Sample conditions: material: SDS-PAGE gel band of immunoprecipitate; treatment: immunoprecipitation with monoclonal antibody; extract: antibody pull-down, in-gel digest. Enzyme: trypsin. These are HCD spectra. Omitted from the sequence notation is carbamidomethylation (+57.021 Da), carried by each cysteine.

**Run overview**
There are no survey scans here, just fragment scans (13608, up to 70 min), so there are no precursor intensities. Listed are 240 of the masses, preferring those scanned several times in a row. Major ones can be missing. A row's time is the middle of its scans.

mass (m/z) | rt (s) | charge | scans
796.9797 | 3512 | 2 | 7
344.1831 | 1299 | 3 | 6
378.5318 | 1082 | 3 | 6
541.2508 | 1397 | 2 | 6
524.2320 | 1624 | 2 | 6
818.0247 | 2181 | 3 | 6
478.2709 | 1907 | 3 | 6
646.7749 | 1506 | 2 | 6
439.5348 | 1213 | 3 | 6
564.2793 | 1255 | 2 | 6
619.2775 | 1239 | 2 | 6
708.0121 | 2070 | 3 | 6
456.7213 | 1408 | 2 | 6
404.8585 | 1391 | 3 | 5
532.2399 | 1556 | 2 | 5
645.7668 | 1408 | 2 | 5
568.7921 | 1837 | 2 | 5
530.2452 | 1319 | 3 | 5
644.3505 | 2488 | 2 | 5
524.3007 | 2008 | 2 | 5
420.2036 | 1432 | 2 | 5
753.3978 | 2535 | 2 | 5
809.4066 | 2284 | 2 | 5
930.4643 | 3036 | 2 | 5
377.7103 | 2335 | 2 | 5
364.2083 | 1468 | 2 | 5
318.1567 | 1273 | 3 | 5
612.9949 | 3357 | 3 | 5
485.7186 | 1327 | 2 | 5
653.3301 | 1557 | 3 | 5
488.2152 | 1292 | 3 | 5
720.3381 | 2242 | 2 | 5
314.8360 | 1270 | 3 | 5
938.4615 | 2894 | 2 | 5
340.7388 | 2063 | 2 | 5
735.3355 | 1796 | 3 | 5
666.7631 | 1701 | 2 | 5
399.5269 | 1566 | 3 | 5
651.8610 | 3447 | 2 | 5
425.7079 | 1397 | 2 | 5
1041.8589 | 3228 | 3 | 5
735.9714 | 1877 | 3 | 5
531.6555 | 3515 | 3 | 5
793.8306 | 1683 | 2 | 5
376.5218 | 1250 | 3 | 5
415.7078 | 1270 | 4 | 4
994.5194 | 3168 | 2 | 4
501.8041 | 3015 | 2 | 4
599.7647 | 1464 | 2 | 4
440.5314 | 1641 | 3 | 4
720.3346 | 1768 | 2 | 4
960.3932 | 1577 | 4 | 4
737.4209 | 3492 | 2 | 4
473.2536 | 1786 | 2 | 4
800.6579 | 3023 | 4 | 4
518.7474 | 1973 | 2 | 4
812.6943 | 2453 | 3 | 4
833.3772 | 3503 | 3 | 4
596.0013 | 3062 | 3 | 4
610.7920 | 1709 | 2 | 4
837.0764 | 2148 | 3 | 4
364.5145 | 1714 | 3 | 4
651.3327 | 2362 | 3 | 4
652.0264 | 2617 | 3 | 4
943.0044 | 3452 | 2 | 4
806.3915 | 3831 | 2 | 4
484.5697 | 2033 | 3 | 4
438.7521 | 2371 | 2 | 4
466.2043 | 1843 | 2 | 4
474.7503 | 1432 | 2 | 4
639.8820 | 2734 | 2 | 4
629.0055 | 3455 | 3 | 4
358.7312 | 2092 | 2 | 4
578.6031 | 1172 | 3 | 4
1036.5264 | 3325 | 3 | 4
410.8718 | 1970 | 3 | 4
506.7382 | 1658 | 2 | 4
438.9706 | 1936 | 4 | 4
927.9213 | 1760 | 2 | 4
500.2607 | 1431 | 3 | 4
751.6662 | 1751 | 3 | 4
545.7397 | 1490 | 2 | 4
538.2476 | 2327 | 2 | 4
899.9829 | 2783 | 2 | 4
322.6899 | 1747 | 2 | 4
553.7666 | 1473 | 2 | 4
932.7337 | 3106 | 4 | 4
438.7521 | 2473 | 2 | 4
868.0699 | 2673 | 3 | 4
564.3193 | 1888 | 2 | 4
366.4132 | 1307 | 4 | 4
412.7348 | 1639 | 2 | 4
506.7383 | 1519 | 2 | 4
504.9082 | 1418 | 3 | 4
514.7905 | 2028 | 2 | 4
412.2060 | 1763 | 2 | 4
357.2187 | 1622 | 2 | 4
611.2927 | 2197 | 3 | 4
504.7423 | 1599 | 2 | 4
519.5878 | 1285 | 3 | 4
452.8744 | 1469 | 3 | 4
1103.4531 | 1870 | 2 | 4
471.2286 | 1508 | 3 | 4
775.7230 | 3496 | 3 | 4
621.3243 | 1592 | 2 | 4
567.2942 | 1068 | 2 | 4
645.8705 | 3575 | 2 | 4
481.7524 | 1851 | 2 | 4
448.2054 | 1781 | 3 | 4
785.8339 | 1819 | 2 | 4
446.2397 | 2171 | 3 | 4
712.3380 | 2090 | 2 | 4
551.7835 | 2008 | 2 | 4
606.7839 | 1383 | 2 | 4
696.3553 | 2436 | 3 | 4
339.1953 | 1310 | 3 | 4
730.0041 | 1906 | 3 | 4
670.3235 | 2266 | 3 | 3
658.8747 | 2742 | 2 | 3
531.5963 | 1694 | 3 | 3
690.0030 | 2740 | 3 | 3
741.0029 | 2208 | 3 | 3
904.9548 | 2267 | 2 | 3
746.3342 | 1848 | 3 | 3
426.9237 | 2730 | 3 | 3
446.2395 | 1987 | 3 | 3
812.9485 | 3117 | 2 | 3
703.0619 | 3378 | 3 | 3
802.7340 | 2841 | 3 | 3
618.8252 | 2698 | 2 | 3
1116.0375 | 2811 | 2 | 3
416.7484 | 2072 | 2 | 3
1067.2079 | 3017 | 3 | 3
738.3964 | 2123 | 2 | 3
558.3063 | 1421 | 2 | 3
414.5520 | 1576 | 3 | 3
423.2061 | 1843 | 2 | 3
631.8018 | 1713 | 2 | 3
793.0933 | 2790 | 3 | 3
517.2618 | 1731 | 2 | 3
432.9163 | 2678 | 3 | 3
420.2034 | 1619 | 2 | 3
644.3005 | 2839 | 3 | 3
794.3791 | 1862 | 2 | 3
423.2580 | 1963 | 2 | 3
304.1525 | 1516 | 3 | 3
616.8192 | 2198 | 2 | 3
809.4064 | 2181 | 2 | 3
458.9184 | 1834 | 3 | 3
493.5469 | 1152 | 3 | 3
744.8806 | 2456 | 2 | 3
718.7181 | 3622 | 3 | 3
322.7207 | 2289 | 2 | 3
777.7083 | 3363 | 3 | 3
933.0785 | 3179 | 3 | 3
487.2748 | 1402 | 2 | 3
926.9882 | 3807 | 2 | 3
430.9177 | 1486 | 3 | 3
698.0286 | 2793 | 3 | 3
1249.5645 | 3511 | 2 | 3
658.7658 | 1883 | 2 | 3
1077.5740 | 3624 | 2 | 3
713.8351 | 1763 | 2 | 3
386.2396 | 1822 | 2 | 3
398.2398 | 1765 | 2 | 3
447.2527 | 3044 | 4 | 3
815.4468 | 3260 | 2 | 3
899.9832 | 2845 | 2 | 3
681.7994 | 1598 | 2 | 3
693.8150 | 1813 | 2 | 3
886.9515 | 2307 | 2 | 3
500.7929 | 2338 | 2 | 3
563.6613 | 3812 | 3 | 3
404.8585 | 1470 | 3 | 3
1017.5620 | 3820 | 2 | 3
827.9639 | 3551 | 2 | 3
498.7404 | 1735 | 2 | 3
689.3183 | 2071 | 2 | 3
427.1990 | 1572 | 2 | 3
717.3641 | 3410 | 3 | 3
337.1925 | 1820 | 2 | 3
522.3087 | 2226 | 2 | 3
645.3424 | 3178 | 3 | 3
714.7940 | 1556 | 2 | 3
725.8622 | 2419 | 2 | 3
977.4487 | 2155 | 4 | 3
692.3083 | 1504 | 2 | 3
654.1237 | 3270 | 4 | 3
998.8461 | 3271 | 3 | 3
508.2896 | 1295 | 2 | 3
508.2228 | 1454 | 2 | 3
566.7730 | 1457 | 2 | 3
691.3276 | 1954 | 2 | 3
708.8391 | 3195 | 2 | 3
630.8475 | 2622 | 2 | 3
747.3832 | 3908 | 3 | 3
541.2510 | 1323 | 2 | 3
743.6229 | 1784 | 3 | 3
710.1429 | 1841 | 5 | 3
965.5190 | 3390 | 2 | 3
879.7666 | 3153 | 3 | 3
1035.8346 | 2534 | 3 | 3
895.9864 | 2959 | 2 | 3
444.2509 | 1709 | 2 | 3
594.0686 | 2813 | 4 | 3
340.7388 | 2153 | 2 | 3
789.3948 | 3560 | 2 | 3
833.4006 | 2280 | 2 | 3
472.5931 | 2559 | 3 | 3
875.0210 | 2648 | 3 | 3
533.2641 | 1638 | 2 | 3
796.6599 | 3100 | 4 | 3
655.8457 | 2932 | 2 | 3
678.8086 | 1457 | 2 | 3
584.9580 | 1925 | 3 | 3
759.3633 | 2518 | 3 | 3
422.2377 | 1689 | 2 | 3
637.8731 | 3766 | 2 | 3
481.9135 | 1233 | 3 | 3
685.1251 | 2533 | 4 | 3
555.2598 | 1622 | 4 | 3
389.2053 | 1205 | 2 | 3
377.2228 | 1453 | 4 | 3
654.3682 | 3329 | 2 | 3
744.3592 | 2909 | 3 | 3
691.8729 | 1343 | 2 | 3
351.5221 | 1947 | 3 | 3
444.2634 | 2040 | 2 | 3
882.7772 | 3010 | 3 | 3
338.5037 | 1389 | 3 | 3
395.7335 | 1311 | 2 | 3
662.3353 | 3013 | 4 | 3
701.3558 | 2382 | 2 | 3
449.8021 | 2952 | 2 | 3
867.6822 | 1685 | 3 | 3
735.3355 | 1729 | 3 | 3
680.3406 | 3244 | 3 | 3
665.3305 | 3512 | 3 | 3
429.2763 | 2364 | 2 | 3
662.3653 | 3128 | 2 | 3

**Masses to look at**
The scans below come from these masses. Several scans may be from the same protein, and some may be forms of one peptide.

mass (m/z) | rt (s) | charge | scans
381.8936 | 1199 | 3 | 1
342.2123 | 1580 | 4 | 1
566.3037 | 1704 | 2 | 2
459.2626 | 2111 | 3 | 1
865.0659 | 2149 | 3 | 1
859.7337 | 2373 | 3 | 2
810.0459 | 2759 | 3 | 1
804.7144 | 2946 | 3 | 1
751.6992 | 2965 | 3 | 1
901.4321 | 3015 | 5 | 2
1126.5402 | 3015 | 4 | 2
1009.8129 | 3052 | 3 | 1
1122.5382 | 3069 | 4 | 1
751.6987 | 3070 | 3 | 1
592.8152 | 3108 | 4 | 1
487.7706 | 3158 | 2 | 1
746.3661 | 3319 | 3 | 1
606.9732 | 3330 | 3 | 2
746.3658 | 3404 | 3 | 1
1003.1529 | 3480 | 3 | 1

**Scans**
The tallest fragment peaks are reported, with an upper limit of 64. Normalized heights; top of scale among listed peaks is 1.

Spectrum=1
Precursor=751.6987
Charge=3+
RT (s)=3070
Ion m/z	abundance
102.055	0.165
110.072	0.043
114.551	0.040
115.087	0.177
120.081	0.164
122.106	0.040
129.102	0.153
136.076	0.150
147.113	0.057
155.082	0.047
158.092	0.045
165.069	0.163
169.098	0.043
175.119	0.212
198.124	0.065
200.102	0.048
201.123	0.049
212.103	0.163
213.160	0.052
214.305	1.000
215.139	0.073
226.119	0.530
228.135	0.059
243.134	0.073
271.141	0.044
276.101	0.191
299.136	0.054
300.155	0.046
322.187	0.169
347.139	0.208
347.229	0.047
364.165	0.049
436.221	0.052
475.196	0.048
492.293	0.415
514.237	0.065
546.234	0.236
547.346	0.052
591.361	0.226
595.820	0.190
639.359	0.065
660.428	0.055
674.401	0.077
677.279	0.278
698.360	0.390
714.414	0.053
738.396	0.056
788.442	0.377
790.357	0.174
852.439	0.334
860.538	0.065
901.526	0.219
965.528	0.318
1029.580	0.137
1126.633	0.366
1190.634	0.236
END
Assigned peaks: 175.12: y1 +R | 322.19: y2 +F | 492.29: y4 +GL | 591.36: y5 +V | 738.40: y6 +M[+15.9949] | 852.44: y7 +N | 965.53: y8 +L | 1190.63: y10 +PQ | 595.82: y10++ | 276.10: b2 +M[+15.9949]Q | 347.14: b3 +A | 475.20: b4 +Q | 546.23: b5 +A | 677.28: b6 +M | 790.36: b7 +L | 158.09: y1-NH3 | 674.40: y6-CH4SO | 788.44: y7-CH4SO | 901.53: y8-CH4SO | 1029.58: y9-CH4SO | 1126.63: y10-CH4SO | 212.10: b2-CH4SO | 271.14: internal-AQA | 300.16: internal-LEG | 102.06: imm E | 120.08: imm F
Candidate sequences:
* M[+15.9949]QAQAMLEGSPQLNM[+15.9949]VGLFR: confident
From: Mitochondrial adenyl nucleotide antiporter SLC25A24 (SLC25A24, Q6NUK1, Homo sapiens)

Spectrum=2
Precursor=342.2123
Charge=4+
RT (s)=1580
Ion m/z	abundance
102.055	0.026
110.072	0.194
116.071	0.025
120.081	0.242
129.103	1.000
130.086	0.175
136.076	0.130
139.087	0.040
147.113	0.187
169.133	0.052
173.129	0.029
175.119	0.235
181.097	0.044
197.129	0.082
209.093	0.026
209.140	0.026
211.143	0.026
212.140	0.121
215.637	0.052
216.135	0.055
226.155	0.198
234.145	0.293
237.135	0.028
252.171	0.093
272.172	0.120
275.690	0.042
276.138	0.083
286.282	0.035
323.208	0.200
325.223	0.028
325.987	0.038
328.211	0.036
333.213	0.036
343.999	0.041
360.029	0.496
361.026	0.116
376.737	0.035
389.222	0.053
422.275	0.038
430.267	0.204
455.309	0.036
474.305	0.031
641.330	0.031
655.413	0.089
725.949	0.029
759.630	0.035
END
Assigned peaks: 147.11: y1 +K | 234.15: y2 +S | 333.21: y3 +V | 430.27: y4 +P | 215.64: y4++ | 655.41: y6 +PK | 328.21: y6++ | 376.74: y7++ +P | 276.14: b2 +M[+15.9949]K | 389.22: b3 +L | 129.10: y1-H2O | 130.09: y1-NH3 | 216.14: y2-H2O | 212.14: b2-CH4SO | 325.22: b3-CH4SO | 422.28: b4-CH4SO | 323.21: internal-PKP
Candidate sequences:
* M[+15.9949]KLPKPPKPVSK: confident
From: HLA class II histocompatibility antigen gamma chain (CD74, P04233, Homo sapiens)

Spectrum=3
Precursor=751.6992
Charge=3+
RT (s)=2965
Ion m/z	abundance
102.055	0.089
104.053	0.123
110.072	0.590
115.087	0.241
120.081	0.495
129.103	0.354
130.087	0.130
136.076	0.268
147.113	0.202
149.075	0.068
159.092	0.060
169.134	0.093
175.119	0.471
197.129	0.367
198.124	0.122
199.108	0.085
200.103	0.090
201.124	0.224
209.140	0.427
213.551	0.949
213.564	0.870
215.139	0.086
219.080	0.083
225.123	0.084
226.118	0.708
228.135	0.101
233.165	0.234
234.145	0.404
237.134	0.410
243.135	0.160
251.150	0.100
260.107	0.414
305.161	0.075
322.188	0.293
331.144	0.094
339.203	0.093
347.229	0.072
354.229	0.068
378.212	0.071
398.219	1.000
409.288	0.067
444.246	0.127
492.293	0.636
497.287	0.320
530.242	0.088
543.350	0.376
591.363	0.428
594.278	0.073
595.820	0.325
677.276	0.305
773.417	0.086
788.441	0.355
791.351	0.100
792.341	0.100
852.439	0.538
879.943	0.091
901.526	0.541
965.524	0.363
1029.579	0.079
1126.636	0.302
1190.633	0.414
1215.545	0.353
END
Same precursor as scan 1, but 2 min earlier. A modification may sit on another residue here, which would move the fragments between the two sites. Recurring here: that scan's y1, y2, y4, y5, y7, y8, y10 and y10++.
Assigned peaks: 175.12: y1 +R | 322.19: y2 +F | 492.29: y4 +GL | 591.36: y5 +V | 852.44: y7 +NM[+15.9949] | 965.52: y8 +L | 1190.63: y10 +PQ | 595.82: y10++ | 260.11: b2 +MQ | 331.14: b3 +A | 530.24: b5 +QA | 677.28: b6 +M[+15.9949] | 305.16: y2-NH3 | 788.44: y7-CH4SO | 901.53: y8-CH4SO | 1029.58: y9-CH4SO | 1126.64: y10-CH4SO | 339.20: internal-PQL | 102.06: imm E | 104.05: imm M | 120.08: imm F
Candidate sequences:
* MQAQAM[+15.9949]LEGSPQLNM[+15.9949]VGLFR: confident
From: Mitochondrial adenyl nucleotide antiporter SLC25A24 (SLC25A24, Q6NUK1, Homo sapiens)

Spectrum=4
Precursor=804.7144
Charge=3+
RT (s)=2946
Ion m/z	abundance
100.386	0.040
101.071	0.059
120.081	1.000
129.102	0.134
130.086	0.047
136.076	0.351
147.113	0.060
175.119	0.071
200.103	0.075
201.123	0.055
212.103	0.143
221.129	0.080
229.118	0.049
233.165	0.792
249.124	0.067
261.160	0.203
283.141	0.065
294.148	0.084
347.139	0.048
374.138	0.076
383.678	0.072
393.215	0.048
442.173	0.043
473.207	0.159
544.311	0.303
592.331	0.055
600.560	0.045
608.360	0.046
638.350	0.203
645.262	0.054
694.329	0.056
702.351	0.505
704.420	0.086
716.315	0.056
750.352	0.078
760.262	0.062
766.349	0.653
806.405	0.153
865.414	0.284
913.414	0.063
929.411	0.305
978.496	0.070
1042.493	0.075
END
Assigned peaks: 147.11: y1 +K | 294.15: y2 +M[+15.9949] | 393.22: y3 +V | 766.35: y6 +PM[+15.9949]E | 383.68: y6++ | 929.41: y7 +Y | 1042.49: y8 +I | 261.16: b2 +FI | 694.33: b7 | 129.10: y1-H2O | 130.09: y1-NH3 | 702.35: y6-CH4SO | 865.41: y7-CH4SO | 978.50: y8-CH4SO | 233.17: a2 | 200.10: internal-AQ | 201.12: internal-IS | 221.13: internal-TF-CO | 229.12: internal-EV | 249.12: internal-TF | 347.14: internal-GSMA | 374.14: internal-PM[+15.9949]E | 473.21: internal-PM[+15.9949]EV | 101.07: imm Q | 120.08: imm F | 136.08: imm Y
Candidate sequences:
* FISGSMAGATAQTFIYPM[+15.9949]EVM[+15.9949]K: fairly confident
From: Mitochondrial adenyl nucleotide antiporter SLC25A24 (SLC25A24, Q6NUK1, Homo sapiens)

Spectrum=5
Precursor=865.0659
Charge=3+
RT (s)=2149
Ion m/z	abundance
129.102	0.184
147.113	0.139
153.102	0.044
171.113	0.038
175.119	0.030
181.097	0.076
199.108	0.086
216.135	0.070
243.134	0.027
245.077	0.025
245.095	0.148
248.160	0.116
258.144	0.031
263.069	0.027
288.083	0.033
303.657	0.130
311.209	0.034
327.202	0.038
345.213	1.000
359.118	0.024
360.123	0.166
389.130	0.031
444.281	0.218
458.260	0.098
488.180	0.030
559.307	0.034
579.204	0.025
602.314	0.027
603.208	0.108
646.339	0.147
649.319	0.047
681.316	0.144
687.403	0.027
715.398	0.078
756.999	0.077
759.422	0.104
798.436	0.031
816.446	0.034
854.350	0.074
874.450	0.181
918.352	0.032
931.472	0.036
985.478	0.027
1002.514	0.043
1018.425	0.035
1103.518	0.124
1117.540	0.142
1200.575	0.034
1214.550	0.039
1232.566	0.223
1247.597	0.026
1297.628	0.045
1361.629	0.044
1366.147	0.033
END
Assigned peaks: 147.11: y1 +K | 248.16: y2 +T | 345.21: y3 +P | 444.28: y4 +V | 559.31: y5 +D | 646.34: y6 +S | 759.42: y7 +L | 874.45: y8 +D | 1002.51: y9 +Q | 1117.54: y10 +D | 1361.63: y12 +PM[+15.9949] | 681.32: y12++ | 216.14: b2 +SK | 458.26: b4 +LE | 602.31: b6 +SG | 715.40: b7 +L | 816.45: b8 +T | 931.47: b9 +N[+0.9840] | 1103.52: b11 +GD | 1232.57: b12 +E | 129.10: y1-H2O | 327.20: y3-H2O | 985.48: y9-NH3 | 1200.58: y11-CH4SO | 1297.63: y12-CH4SO | 649.32: y12-CH4SO++ | 199.11: b2-NH3 | 311.21: b3-H2O | 798.44: b8-H2O | 1214.55: b12-H2O | 687.40: a7 | 171.11: internal-GL | 243.13: internal-LE | 245.08: internal-DE | 245.10: internal-PM[+15.9949] | 258.14: internal-SGL | 263.07: internal-M[+15.9949]D | 288.08: internal-N[+0.9840]GD | 359.12: internal-DQD | 360.12: internal-PM[+15.9949]D | 389.13: internal-TN[+0.9840]GD | 488.18: internal-PM[+15.9949]DQ | 603.21: internal-PM[+15.9949]DQD
Candidate sequences:
* SKLESGLTN[+0.9840]GDEPM[+15.9949]DQDLSDVPTK: fairly confident
* SKLESGLTN[+0.9840]GDEP[+15.9949]MDQDLSDVPTK: doubtful
From: Cleavage and polyadenylation specificity factor subunit 2 (CPSF2, Q9P2I0, Homo sapiens)

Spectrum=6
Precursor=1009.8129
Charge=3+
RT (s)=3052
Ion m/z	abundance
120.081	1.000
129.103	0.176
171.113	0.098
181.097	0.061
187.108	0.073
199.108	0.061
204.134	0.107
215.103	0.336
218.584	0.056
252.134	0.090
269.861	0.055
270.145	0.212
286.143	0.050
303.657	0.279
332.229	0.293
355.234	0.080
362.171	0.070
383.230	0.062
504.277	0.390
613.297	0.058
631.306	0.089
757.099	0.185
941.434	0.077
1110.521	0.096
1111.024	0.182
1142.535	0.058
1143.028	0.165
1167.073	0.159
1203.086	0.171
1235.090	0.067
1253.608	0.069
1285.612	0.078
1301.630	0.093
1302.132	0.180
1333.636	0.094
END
Assigned peaks: 204.13: y2 +GK | 332.23: y3 +K | 504.28: y5 +GD | 941.43: y17++ | 1142.54: y21++ | 1333.64: y25++ | 215.10: b2 +VD | 362.17: b3 +F | 631.31: b6 +PTA | 129.10: y1-H2O | 1110.52: y21-CH4SO++ | 1301.63: y25-CH4SO++ | 613.30: b6-H2O | 187.11: a2 | 171.11: internal-IG | 181.10: internal-PT-H2O | 199.11: internal-PT | 252.13: internal-PTA-H2O | 270.15: internal-PTA | 383.23: internal-PTAI | 120.08: imm F | 1111.02: y21-CH4SO++ M+1 | 1302.13: y25-CH4SO++ M+1
Candidate sequences:
* VDFPTAIGM[+15.9949]VVERDDGSTLM[+15.9949]EIDGDKGK: fairly confident
From: Actin-like protein 6A (ACTL6A, O96019, Homo sapiens)

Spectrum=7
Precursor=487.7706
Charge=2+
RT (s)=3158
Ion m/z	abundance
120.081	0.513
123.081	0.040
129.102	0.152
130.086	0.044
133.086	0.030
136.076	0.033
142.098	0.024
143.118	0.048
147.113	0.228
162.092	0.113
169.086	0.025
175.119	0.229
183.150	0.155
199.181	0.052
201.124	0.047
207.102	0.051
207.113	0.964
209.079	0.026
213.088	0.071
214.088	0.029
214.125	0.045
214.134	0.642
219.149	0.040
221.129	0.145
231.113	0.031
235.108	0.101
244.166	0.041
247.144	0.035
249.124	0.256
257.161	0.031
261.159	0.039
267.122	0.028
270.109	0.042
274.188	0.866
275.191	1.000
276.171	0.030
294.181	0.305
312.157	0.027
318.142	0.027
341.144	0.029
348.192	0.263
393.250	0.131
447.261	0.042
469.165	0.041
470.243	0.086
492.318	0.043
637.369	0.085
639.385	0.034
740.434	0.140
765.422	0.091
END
Assigned peaks: 147.11: y1 +K | 294.18: y2 +F | 393.25: y3 +V | 492.32: y4 +V | 639.39: y5 +F | 740.43: y6 +T | 235.11: b2 +SF | 129.10: y1-H2O | 130.09: y1-NH3 | 276.17: y2-H2O | 318.14: b3-H2O | 207.11: a2 | 348.19: internal-TFV | 447.26: internal-TFVV | 120.08: imm F
Candidate sequences:
* SFTFVVFK: confident
From: Carnitine O-palmitoyltransferase 1, liver isoform (CPT1A, P50416, Homo sapiens)

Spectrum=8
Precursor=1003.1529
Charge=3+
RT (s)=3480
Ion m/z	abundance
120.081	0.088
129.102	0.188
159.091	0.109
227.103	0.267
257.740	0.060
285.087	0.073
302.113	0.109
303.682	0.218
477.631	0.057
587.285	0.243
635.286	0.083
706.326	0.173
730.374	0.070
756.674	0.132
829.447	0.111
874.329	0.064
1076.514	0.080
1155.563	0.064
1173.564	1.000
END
Assigned peaks: 635.29: y5 | 706.33: y6 +A | 1076.51: y9 +ELQ | 1173.56: y10 +P | 587.29: y10++ | 302.11: b2 +WD | 129.10: y1-H2O | 1155.56: y10-H2O | 227.10: internal-PE | 120.08: imm F | 159.09: imm W
Candidate sequences:
* WDEYGEIIKPEDFLVPELQATEEEK: tentative
From: Cleavage and polyadenylation specificity factor subunit 2 (CPSF2, Q9P2I0, Homo sapiens), if the peptide is right

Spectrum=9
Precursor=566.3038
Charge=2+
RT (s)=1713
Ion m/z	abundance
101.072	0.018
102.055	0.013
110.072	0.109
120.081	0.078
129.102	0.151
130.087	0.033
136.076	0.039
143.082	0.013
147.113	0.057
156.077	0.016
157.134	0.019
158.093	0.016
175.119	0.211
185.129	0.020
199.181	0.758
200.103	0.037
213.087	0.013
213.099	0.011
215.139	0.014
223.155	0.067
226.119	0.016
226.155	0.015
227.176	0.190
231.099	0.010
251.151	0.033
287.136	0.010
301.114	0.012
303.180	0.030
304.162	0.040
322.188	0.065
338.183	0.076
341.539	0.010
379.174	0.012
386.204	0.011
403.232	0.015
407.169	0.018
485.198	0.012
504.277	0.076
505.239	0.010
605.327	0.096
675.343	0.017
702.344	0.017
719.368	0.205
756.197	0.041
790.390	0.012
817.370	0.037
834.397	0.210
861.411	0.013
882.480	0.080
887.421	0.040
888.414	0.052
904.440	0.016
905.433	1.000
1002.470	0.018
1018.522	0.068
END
Assigned peaks: 175.12: y1 +R | 304.16: y2 +E | 403.23: y3 +V | 504.28: y4 +T | 605.33: y5 +T | 719.37: y6 +N | 834.40: y7 +N[+0.9840] | 905.43: y8 +A | 1018.52: y9 +I | 227.18: b2 +LI | 158.09: y1-NH3 | 287.14: y2-NH3 | 386.20: y3-NH3 | 702.34: y6-NH3 | 817.37: y7-NH3 | 887.42: y8-H2O | 888.41: y8-NH3 | 199.18: a2 | 157.13: internal-IA-CO | 185.13: internal-IA | 301.11: internal-AN[+0.9840]N | 102.06: imm E
Candidate sequences:
* LIAN[+0.9840]NTTVER: confident
From: Actin-like protein 6A (ACTL6A, O96019, Homo sapiens)

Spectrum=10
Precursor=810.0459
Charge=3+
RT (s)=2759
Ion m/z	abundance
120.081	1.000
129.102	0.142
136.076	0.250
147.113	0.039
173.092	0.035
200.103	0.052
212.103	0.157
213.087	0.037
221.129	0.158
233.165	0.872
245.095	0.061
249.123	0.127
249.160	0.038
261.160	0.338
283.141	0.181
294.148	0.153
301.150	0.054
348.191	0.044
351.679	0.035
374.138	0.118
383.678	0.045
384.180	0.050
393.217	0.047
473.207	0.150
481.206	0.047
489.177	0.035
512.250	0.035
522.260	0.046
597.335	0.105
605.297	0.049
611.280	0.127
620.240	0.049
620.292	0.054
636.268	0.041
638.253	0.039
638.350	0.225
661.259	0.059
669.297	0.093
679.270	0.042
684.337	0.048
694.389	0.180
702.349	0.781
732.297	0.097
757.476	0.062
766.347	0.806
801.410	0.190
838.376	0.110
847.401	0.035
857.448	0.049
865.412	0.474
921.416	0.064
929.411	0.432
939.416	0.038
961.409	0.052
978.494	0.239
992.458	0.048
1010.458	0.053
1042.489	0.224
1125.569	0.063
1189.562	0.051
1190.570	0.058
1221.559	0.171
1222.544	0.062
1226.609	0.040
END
Assigned peaks: 147.11: y1 +K | 669.30: y5 | 766.35: y6 +P | 383.68: y6++ | 929.41: y7 +Y | 1042.49: y8 +I | 1189.56: y9 +F | 261.16: b2 +FI | 348.19: b3 +S | 838.38: b9 | 939.42: b10 +T | 1010.46: b11 +A | 129.10: y1-H2O | 921.42: b10-H2O | 992.46: b11-H2O | 1221.56: b13-H2O | 1222.54: b13-NH3 | 233.17: a2 | 173.09: internal-AT | 200.10: internal-AQ | 221.13: internal-TF-CO | 249.12: internal-TF | 283.14: internal-TAQ-H2O | 301.15: internal-TAQ | 620.24: internal-PM[+31.9898]EVM | 120.08: imm F | 136.08: imm Y | 1190.57: y9 M+1
Candidate sequences:
* FISGSM[+15.9949]AGATAQTFIYPM[+31.9898]EVMK: tentative
* FISGSM[+15.9949]AGATAQTFIYPMEVM[+31.9898]K: tentative
From: Mitochondrial adenyl nucleotide antiporter SLC25A24 (SLC25A24, Q6NUK1, Homo sapiens)

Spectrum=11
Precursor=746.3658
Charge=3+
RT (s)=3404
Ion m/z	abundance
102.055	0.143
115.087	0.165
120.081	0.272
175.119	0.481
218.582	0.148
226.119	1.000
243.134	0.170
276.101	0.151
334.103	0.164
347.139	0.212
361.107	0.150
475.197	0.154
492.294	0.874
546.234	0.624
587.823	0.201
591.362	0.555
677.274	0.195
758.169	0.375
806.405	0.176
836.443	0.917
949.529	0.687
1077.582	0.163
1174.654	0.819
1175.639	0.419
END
Against scan 1, the neutral mass is about 16.00 Da lighter. Shared peaks include scan 1's b2, b3, b4, b5, b6, y1, y4 and y5. Moved by the same mass, divided by the ion's charge: that scan's y7 to 836.44, y8 to 949.53, y10++ to 587.82.
Assigned peaks: 175.12: y1 +R | 492.29: y4 +GLF | 591.36: y5 +V | 836.44: y7 +NM | 949.53: y8 +L | 1077.58: y9 +Q | 587.82: y10++ +P | 276.10: b2 +M[+15.9949]Q | 347.14: b3 +A | 475.20: b4 +Q | 546.23: b5 +A | 677.27: b6 +M | 226.12: internal-PQ | 243.13: internal-LE | 102.06: imm E | 120.08: imm F
Candidate sequences:
* M[+15.9949]QAQAMLEGSPQLNMVGLFR: confident
From: Mitochondrial adenyl nucleotide antiporter SLC25A24 (SLC25A24, Q6NUK1, Homo sapiens)

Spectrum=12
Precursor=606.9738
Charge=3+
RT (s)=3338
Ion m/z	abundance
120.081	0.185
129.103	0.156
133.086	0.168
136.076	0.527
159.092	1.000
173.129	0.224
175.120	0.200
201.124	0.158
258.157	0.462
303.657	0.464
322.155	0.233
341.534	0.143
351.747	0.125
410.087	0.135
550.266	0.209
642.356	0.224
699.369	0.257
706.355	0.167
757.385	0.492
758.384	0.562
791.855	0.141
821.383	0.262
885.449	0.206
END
Assigned peaks: 175.12: y1 +R | 322.16: y2 +M[+15.9949] | 550.27: y4 +LD | 706.36: y6 +GV | 821.38: y7 +D | 699.37: b7 | 885.45: b8 +W | 258.16: y2-CH4SO | 642.36: y6-CH4SO | 757.39: y7-CH4SO | 159.09: imm W
Candidate sequences:
* AKDAELAWIDGVLDM[+15.9949]R: fairly confident
From: Cleavage and polyadenylation specificity factor subunit 2 (CPSF2, Q9P2I0, Homo sapiens)

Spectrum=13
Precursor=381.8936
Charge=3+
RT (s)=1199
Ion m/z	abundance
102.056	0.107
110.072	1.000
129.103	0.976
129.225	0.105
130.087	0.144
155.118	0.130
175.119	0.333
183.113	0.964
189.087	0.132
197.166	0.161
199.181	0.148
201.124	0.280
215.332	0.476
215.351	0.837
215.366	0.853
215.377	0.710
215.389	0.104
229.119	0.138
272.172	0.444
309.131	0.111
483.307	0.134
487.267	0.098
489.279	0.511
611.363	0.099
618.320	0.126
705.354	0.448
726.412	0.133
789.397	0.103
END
Assigned peaks: 175.12: y1 +R | 272.17: y2 +P | 789.40: y6 | 483.31: y4-CH4SO | 611.36: y5-CH4SO
Candidate sequences:
* KIINQM[+15.9949]KPR: fairly confident
From: Cleavage and polyadenylation specificity factor subunit 2 (CPSF2, Q9P2I0, Homo sapiens)

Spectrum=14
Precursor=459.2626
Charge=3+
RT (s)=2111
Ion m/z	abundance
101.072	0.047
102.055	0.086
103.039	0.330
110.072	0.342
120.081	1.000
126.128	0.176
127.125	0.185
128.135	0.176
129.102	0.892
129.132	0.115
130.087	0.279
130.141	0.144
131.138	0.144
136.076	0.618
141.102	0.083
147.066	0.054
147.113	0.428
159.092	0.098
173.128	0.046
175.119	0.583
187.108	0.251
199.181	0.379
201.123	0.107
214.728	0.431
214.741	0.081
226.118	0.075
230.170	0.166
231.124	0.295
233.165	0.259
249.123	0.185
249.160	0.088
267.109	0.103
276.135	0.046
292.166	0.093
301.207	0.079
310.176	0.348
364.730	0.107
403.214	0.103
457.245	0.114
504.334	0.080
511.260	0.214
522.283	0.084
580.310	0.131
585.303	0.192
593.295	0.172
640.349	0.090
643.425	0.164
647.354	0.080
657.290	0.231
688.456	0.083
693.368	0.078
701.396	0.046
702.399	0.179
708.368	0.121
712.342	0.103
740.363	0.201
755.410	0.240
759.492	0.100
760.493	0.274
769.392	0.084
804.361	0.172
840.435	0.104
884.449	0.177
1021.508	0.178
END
Assigned peaks: 147.11: y1 +K | 310.18: y2 +Y | 457.25: y3 +F | 585.30: y5 +GA | 755.41: y7 +GL | 884.45: y8 +E | 1021.51: y9 +H | 511.26: y9++ | 129.10: y1-H2O | 130.09: y1-NH3 | 292.17: y2-H2O | 199.18: a2 | 276.14: internal-GAF | 102.06: imm E | 110.07: imm H | 120.08: imm F | 136.08: imm Y
Candidate sequences:
* ILKHEGLGAFYK: confident
From: Mitochondrial adenyl nucleotide antiporter SLC25A24 (SLC25A24, Q6NUK1, Homo sapiens)

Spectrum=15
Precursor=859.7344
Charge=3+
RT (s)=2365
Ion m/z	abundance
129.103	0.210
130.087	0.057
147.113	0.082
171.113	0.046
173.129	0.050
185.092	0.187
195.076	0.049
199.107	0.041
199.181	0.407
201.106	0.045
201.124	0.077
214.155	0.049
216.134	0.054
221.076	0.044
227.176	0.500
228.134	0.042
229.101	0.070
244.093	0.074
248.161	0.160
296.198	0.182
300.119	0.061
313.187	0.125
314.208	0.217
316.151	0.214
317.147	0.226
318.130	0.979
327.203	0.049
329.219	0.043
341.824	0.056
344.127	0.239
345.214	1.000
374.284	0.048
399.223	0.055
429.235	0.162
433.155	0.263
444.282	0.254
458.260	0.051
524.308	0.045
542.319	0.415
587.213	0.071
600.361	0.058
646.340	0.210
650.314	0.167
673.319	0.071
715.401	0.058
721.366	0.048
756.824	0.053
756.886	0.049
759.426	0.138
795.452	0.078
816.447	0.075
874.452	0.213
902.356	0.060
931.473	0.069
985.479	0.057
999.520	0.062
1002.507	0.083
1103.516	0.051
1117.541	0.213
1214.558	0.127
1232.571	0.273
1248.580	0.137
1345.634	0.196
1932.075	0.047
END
Relative to scan 5, this peptide measures about 15.99 Da lighter. Recurring here: that scan's y2, y3, y4, y6, y7, y8, y9 and y10. Shifted by that mass, divided by the ion's charge: scan 5's y12 to 1345.63, y12++ to 673.32.
Assigned peaks: 147.11: y1 +K | 248.16: y2 +T | 345.21: y3 +P | 444.28: y4 +V | 646.34: y6 +SD | 759.43: y7 +L | 874.45: y8 +D | 1002.51: y9 +Q | 1117.54: y10 +D | 1248.58: y11 +M | 1345.63: y12 +P | 673.32: y12++ | 216.13: b2 +SK | 329.22: b3 +L | 458.26: b4 +E | 715.40: b7 +SGL | 816.45: b8 +T | 931.47: b9 +N[+0.9840] | 1103.52: b11 +GD | 1232.57: b12 +E | 129.10: y1-H2O | 130.09: y1-NH3 | 327.20: y3-H2O | 985.48: y9-NH3 | 199.11: b2-NH3 | 1214.56: b12-H2O | 316.15: internal-DLS | 344.13: internal-PMD | 587.21: internal-PMDQD
Candidate sequences:
* SKLESGLTN[+0.9840]GDEPMDQDLSDVPTK: confident
From: Cleavage and polyadenylation specificity factor subunit 2 (CPSF2, Q9P2I0, Homo sapiens)

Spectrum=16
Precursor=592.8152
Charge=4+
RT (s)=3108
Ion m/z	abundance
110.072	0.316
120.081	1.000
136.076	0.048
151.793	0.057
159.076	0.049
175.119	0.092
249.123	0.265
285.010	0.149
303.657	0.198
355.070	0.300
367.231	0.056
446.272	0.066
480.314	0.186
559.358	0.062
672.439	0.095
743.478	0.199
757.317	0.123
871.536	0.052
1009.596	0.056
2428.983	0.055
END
Assigned peaks: 175.12: y1 +R | 446.27: y4 +ASL | 559.36: y5 +L
Candidate sequences:
* QAARLAPEEMPTSRPSSLASLR: tentative
From: Uncharacterized protein (C4J584, Zea mays), if the peptide is right

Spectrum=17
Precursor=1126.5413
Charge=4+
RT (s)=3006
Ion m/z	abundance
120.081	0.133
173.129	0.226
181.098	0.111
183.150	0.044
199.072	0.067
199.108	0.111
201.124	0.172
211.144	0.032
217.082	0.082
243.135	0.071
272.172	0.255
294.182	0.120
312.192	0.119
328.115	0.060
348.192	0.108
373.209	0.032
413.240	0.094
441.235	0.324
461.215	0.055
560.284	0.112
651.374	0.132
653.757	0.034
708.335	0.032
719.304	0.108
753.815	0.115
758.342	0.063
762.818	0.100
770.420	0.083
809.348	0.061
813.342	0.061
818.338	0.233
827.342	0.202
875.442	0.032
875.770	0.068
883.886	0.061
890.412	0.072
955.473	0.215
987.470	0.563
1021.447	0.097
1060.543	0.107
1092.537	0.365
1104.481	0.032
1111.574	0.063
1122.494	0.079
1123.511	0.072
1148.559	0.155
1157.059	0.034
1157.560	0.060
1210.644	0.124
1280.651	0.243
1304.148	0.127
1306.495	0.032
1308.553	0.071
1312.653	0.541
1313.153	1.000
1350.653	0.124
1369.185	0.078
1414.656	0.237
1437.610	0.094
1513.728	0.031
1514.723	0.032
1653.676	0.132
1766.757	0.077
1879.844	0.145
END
Assigned peaks: 272.17: y2 +PR | 1123.51: y9 | 1414.66: y12 +PGH | 1513.73: y13 +V | 890.41: y15++ +HE | 987.47: y17++ +PP | 1092.54: y19++ +PL | 1157.06: y20++ +E | 1312.65: y23++ +PTL | 875.44: y23+++ | 1369.19: y24++ +I | 201.12: b2 +SL | 348.19: b3 +F | 1021.45: b9 | 1122.49: b10 +T | 1308.55: b12 +GE | 1437.61: b13 +E | 719.30: b13++ | 762.82: b14++ +S | 1653.68: b15 +E | 827.34: b15++ | 1766.76: b16 +I | 883.89: b16++ | 1879.84: b17 +I | 1350.65: y12-CH4SO | 955.47: y17-CH4SO++ | 1060.54: y19-CH4SO++ | 1280.65: y23-CH4SO++ | 1304.15: y23-NH3++ | 1104.48: b10-H2O | 753.82: b14-H2O++ | 818.34: b15-H2O++ | 173.13: a2 | 181.10: internal-PT-H2O | 183.15: internal-IP-CO | 199.07: internal-ES-H2O | 199.11: internal-PT | 211.14: internal-IP | 217.08: internal-ES | 243.14: internal-EI | 294.18: internal-IPT-H2O | 312.19: internal-IPT | 441.24: internal-PTLE | 461.22: internal-PPHE | 560.28: internal-PPHEV | 651.37: internal-PTLEPL | 120.08: imm F | 875.77: y23+++ M+1 | 1157.56: y20++ M+1 | 1313.15: y23++ M+1 | 1514.72: y13 M+1
Candidate sequences:
* SLFGDDEKETGEESEIIPTLEPLPPHEVPGHQSVFM[+15.9949]NEPR: fairly confident
From: Cleavage and polyadenylation specificity factor subunit 2 (CPSF2, Q9P2I0, Homo sapiens)

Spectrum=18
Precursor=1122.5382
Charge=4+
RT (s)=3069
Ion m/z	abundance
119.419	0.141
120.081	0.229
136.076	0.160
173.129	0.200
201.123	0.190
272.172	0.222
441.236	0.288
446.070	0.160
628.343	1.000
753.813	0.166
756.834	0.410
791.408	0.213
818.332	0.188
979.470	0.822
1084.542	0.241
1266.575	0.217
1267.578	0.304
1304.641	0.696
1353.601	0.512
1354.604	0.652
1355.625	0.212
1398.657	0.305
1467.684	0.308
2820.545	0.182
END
Compared with scan 17, the neutral mass is about 16.01 Da lighter. Recurring here: scan 17's b2 and y2. Moved by the same mass, divided by the ion's charge: scan 17's y12 to 1398.66, y19++ to 1084.54, y23++ to 1304.64.
Assigned peaks: 272.17: y2 +PR | 979.47: y8 | 1398.66: y12 | 1084.54: y19++ | 1304.64: y23++ | 201.12: b2 +SL | 753.81: b14-H2O++ | 818.33: b15-H2O++ | 173.13: a2 | 441.24: internal-PTLE | 120.08: imm F
Candidate sequences:
* SLFGDDEKETGEESEIIPTLEPLPPHEVPGHQSVFMNEPR: tentative
From: Cleavage and polyadenylation specificity factor subunit 2 (CPSF2, Q9P2I0, Homo sapiens), if the peptide is right

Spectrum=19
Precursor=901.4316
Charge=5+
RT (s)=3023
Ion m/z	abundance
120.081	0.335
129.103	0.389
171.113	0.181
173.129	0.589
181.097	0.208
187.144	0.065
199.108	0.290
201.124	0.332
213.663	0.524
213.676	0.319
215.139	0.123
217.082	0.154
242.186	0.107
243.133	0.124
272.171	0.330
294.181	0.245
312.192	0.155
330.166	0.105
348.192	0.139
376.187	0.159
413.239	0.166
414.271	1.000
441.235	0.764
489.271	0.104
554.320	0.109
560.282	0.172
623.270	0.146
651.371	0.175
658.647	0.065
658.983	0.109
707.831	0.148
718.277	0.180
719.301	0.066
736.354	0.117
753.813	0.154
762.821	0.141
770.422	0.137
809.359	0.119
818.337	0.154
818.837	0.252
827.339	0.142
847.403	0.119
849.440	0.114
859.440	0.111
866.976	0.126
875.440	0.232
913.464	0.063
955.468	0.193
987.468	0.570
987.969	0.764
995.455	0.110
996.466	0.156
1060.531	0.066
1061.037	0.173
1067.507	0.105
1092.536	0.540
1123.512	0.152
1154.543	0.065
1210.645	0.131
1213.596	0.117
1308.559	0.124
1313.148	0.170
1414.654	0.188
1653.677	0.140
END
Same neutral mass as scan 17, at another charge and at about the same time. Shared peaks include that scan's b15, b15++, y2, y9, y12, y17++, y19++ and y23+++.
Assigned peaks: 272.17: y2 +PR | 809.36: y6 | 995.46: y8 +SV | 1123.51: y9 +Q | 1414.65: y12 +PGH | 707.83: y12++ | 987.47: y17++ | 658.65: y17+++ | 1092.54: y19++ +PL | 1213.60: y21++ +LE | 875.44: y23+++ +PT | 201.12: b2 +SL | 348.19: b3 +F | 1308.56: b12 | 719.30: b13++ +E | 762.82: b14++ +S | 1653.68: b15 +E | 827.34: b15++ | 955.47: y17-CH4SO++ | 1060.53: y19-CH4SO++ | 753.81: b14-H2O++ | 818.34: b15-H2O++ | 818.84: b15-NH3++ | 173.13: a2 | 294.18: internal-IPT-H2O | 312.19: internal-IPT | 330.17: internal-SEI | 441.24: internal-PTLE | 560.28: internal-PPHEV | 651.37: internal-PTLEPL | 120.08: imm F | 658.98: y17+++ M+1 | 987.97: y17++ M+1
Candidate sequences:
* SLFGDDEKETGEESEIIPTLEPLPPHEVPGHQSVFM[+15.9949]NEPR: fairly confident
From: Cleavage and polyadenylation specificity factor subunit 2 (CPSF2, Q9P2I0, Homo sapiens)

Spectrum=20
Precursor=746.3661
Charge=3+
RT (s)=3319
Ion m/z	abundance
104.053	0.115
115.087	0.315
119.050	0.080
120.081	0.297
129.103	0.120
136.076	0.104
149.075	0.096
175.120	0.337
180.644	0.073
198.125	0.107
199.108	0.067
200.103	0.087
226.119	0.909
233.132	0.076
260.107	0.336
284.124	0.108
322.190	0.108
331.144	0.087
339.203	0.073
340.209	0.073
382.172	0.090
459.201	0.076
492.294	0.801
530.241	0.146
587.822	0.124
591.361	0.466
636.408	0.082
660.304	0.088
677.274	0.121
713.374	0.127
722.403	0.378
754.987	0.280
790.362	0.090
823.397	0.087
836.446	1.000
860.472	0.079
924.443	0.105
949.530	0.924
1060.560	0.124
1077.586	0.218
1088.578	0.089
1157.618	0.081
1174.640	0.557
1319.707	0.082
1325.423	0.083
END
The same precursor as scan 11. A modification may sit on another residue here, which would move the fragments between the two sites. The peaks in common include that scan's b6, y1, y4, y5, y7, y8, y9 and y10++.
Assigned peaks: 175.12: y1 +R | 322.19: y2 +F | 492.29: y4 +GL | 591.36: y5 +V | 722.40: y6 +M | 836.45: y7 +N | 949.53: y8 +L | 1077.59: y9 +Q | 1174.64: y10 +P | 587.82: y10++ | 260.11: b2 +MQ | 331.14: b3 +A | 459.20: b4 +Q | 530.24: b5 +A | 677.27: b6 +M[+15.9949] | 790.36: b7 +L | 1060.56: y9-NH3 | 1157.62: y10-NH3 | 198.13: internal-PQ-CO | 200.10: internal-QA | 226.12: internal-PQ | 339.20: internal-PQL | 104.05: imm M | 120.08: imm F
Candidate sequences:
* MQAQAM[+15.9949]LEGSPQLNMVGLFR: confident
From: Mitochondrial adenyl nucleotide antiporter SLC25A24 (SLC25A24, Q6NUK1, Homo sapiens)

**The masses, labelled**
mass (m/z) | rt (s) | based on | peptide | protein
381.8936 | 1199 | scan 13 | KIINQM[+15.9949]KPR | CPSF2
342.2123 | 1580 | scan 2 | M[+15.9949]KLPKPPKPVSK | CD74
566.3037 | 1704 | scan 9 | LIAN[+0.9840]NTTVER | ACTL6A
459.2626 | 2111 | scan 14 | ILKHEGLGAFYK | SLC25A24
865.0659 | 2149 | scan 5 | SKLESGLTN[+0.9840]GDEPM[+15.9949]DQDLSDVPTK (site uncertain) | CPSF2
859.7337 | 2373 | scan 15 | SKLESGLTN[+0.9840]GDEPMDQDLSDVPTK | CPSF2
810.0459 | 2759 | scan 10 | FISGSM[+15.9949]AGATAQTFIYPM[+31.9898]EVMK (site uncertain) | SLC25A24
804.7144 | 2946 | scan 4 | FISGSMAGATAQTFIYPM[+15.9949]EVM[+15.9949]K | SLC25A24
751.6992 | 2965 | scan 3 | MQAQAM[+15.9949]LEGSPQLNM[+15.9949]VGLFR | SLC25A24
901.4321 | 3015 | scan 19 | SLFGDDEKETGEESEIIPTLEPLPPHEVPGHQSVFM[+15.9949]NEPR | CPSF2
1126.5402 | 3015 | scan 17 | SLFGDDEKETGEESEIIPTLEPLPPHEVPGHQSVFM[+15.9949]NEPR | CPSF2
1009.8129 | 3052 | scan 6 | VDFPTAIGM[+15.9949]VVERDDGSTLM[+15.9949]EIDGDKGK | ACTL6A
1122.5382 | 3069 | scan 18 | SLFGDDEKETGEESEIIPTLEPLPPHEVPGHQSVFMNEPR (uncertain) | CPSF2, if the peptide is right
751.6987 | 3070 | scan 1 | M[+15.9949]QAQAMLEGSPQLNM[+15.9949]VGLFR | SLC25A24
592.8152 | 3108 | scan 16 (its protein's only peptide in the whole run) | QAARLAPEEMPTSRPSSLASLR (uncertain) | Uncharacterized protein (C4J584), if the peptide is right (rests on one peptide)
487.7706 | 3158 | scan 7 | SFTFVVFK | CPT1A
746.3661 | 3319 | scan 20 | MQAQAM[+15.9949]LEGSPQLNMVGLFR | SLC25A24
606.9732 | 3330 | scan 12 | AKDAELAWIDGVLDM[+15.9949]R | CPSF2
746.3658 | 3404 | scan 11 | M[+15.9949]QAQAMLEGSPQLNMVGLFR | SLC25A24
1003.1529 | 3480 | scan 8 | WDEYGEIIKPEDFLVPELQATEEEK (uncertain) | CPSF2, if the peptide is right

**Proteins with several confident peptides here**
- Scans 1, 3, 4, 10, 11, 14 and 20: 3 peptides of Mitochondrial adenyl nucleotide antiporter SLC25A24 (SLC25A24, Q6NUK1, Homo sapiens). These scans cover residues 292-313, 334-345 and 413-432 of its 477 residues.
- Scans 5, 12, 13, 15, 17 and 19: 4 peptides of Cleavage and polyadenylation specificity factor subunit 2 (CPSF2, Q9P2I0, Homo sapiens). These scans cover residues 498-521, 551-559, 623-638 and 681-720 of its 782 residues. Scans 8 and 18 may belong here too.
- Scans 6 and 9: 2 peptides of Actin-like protein 6A (ACTL6A, O96019, Homo sapiens). These scans cover residues 35-62 and 380-389 of its 429 residues.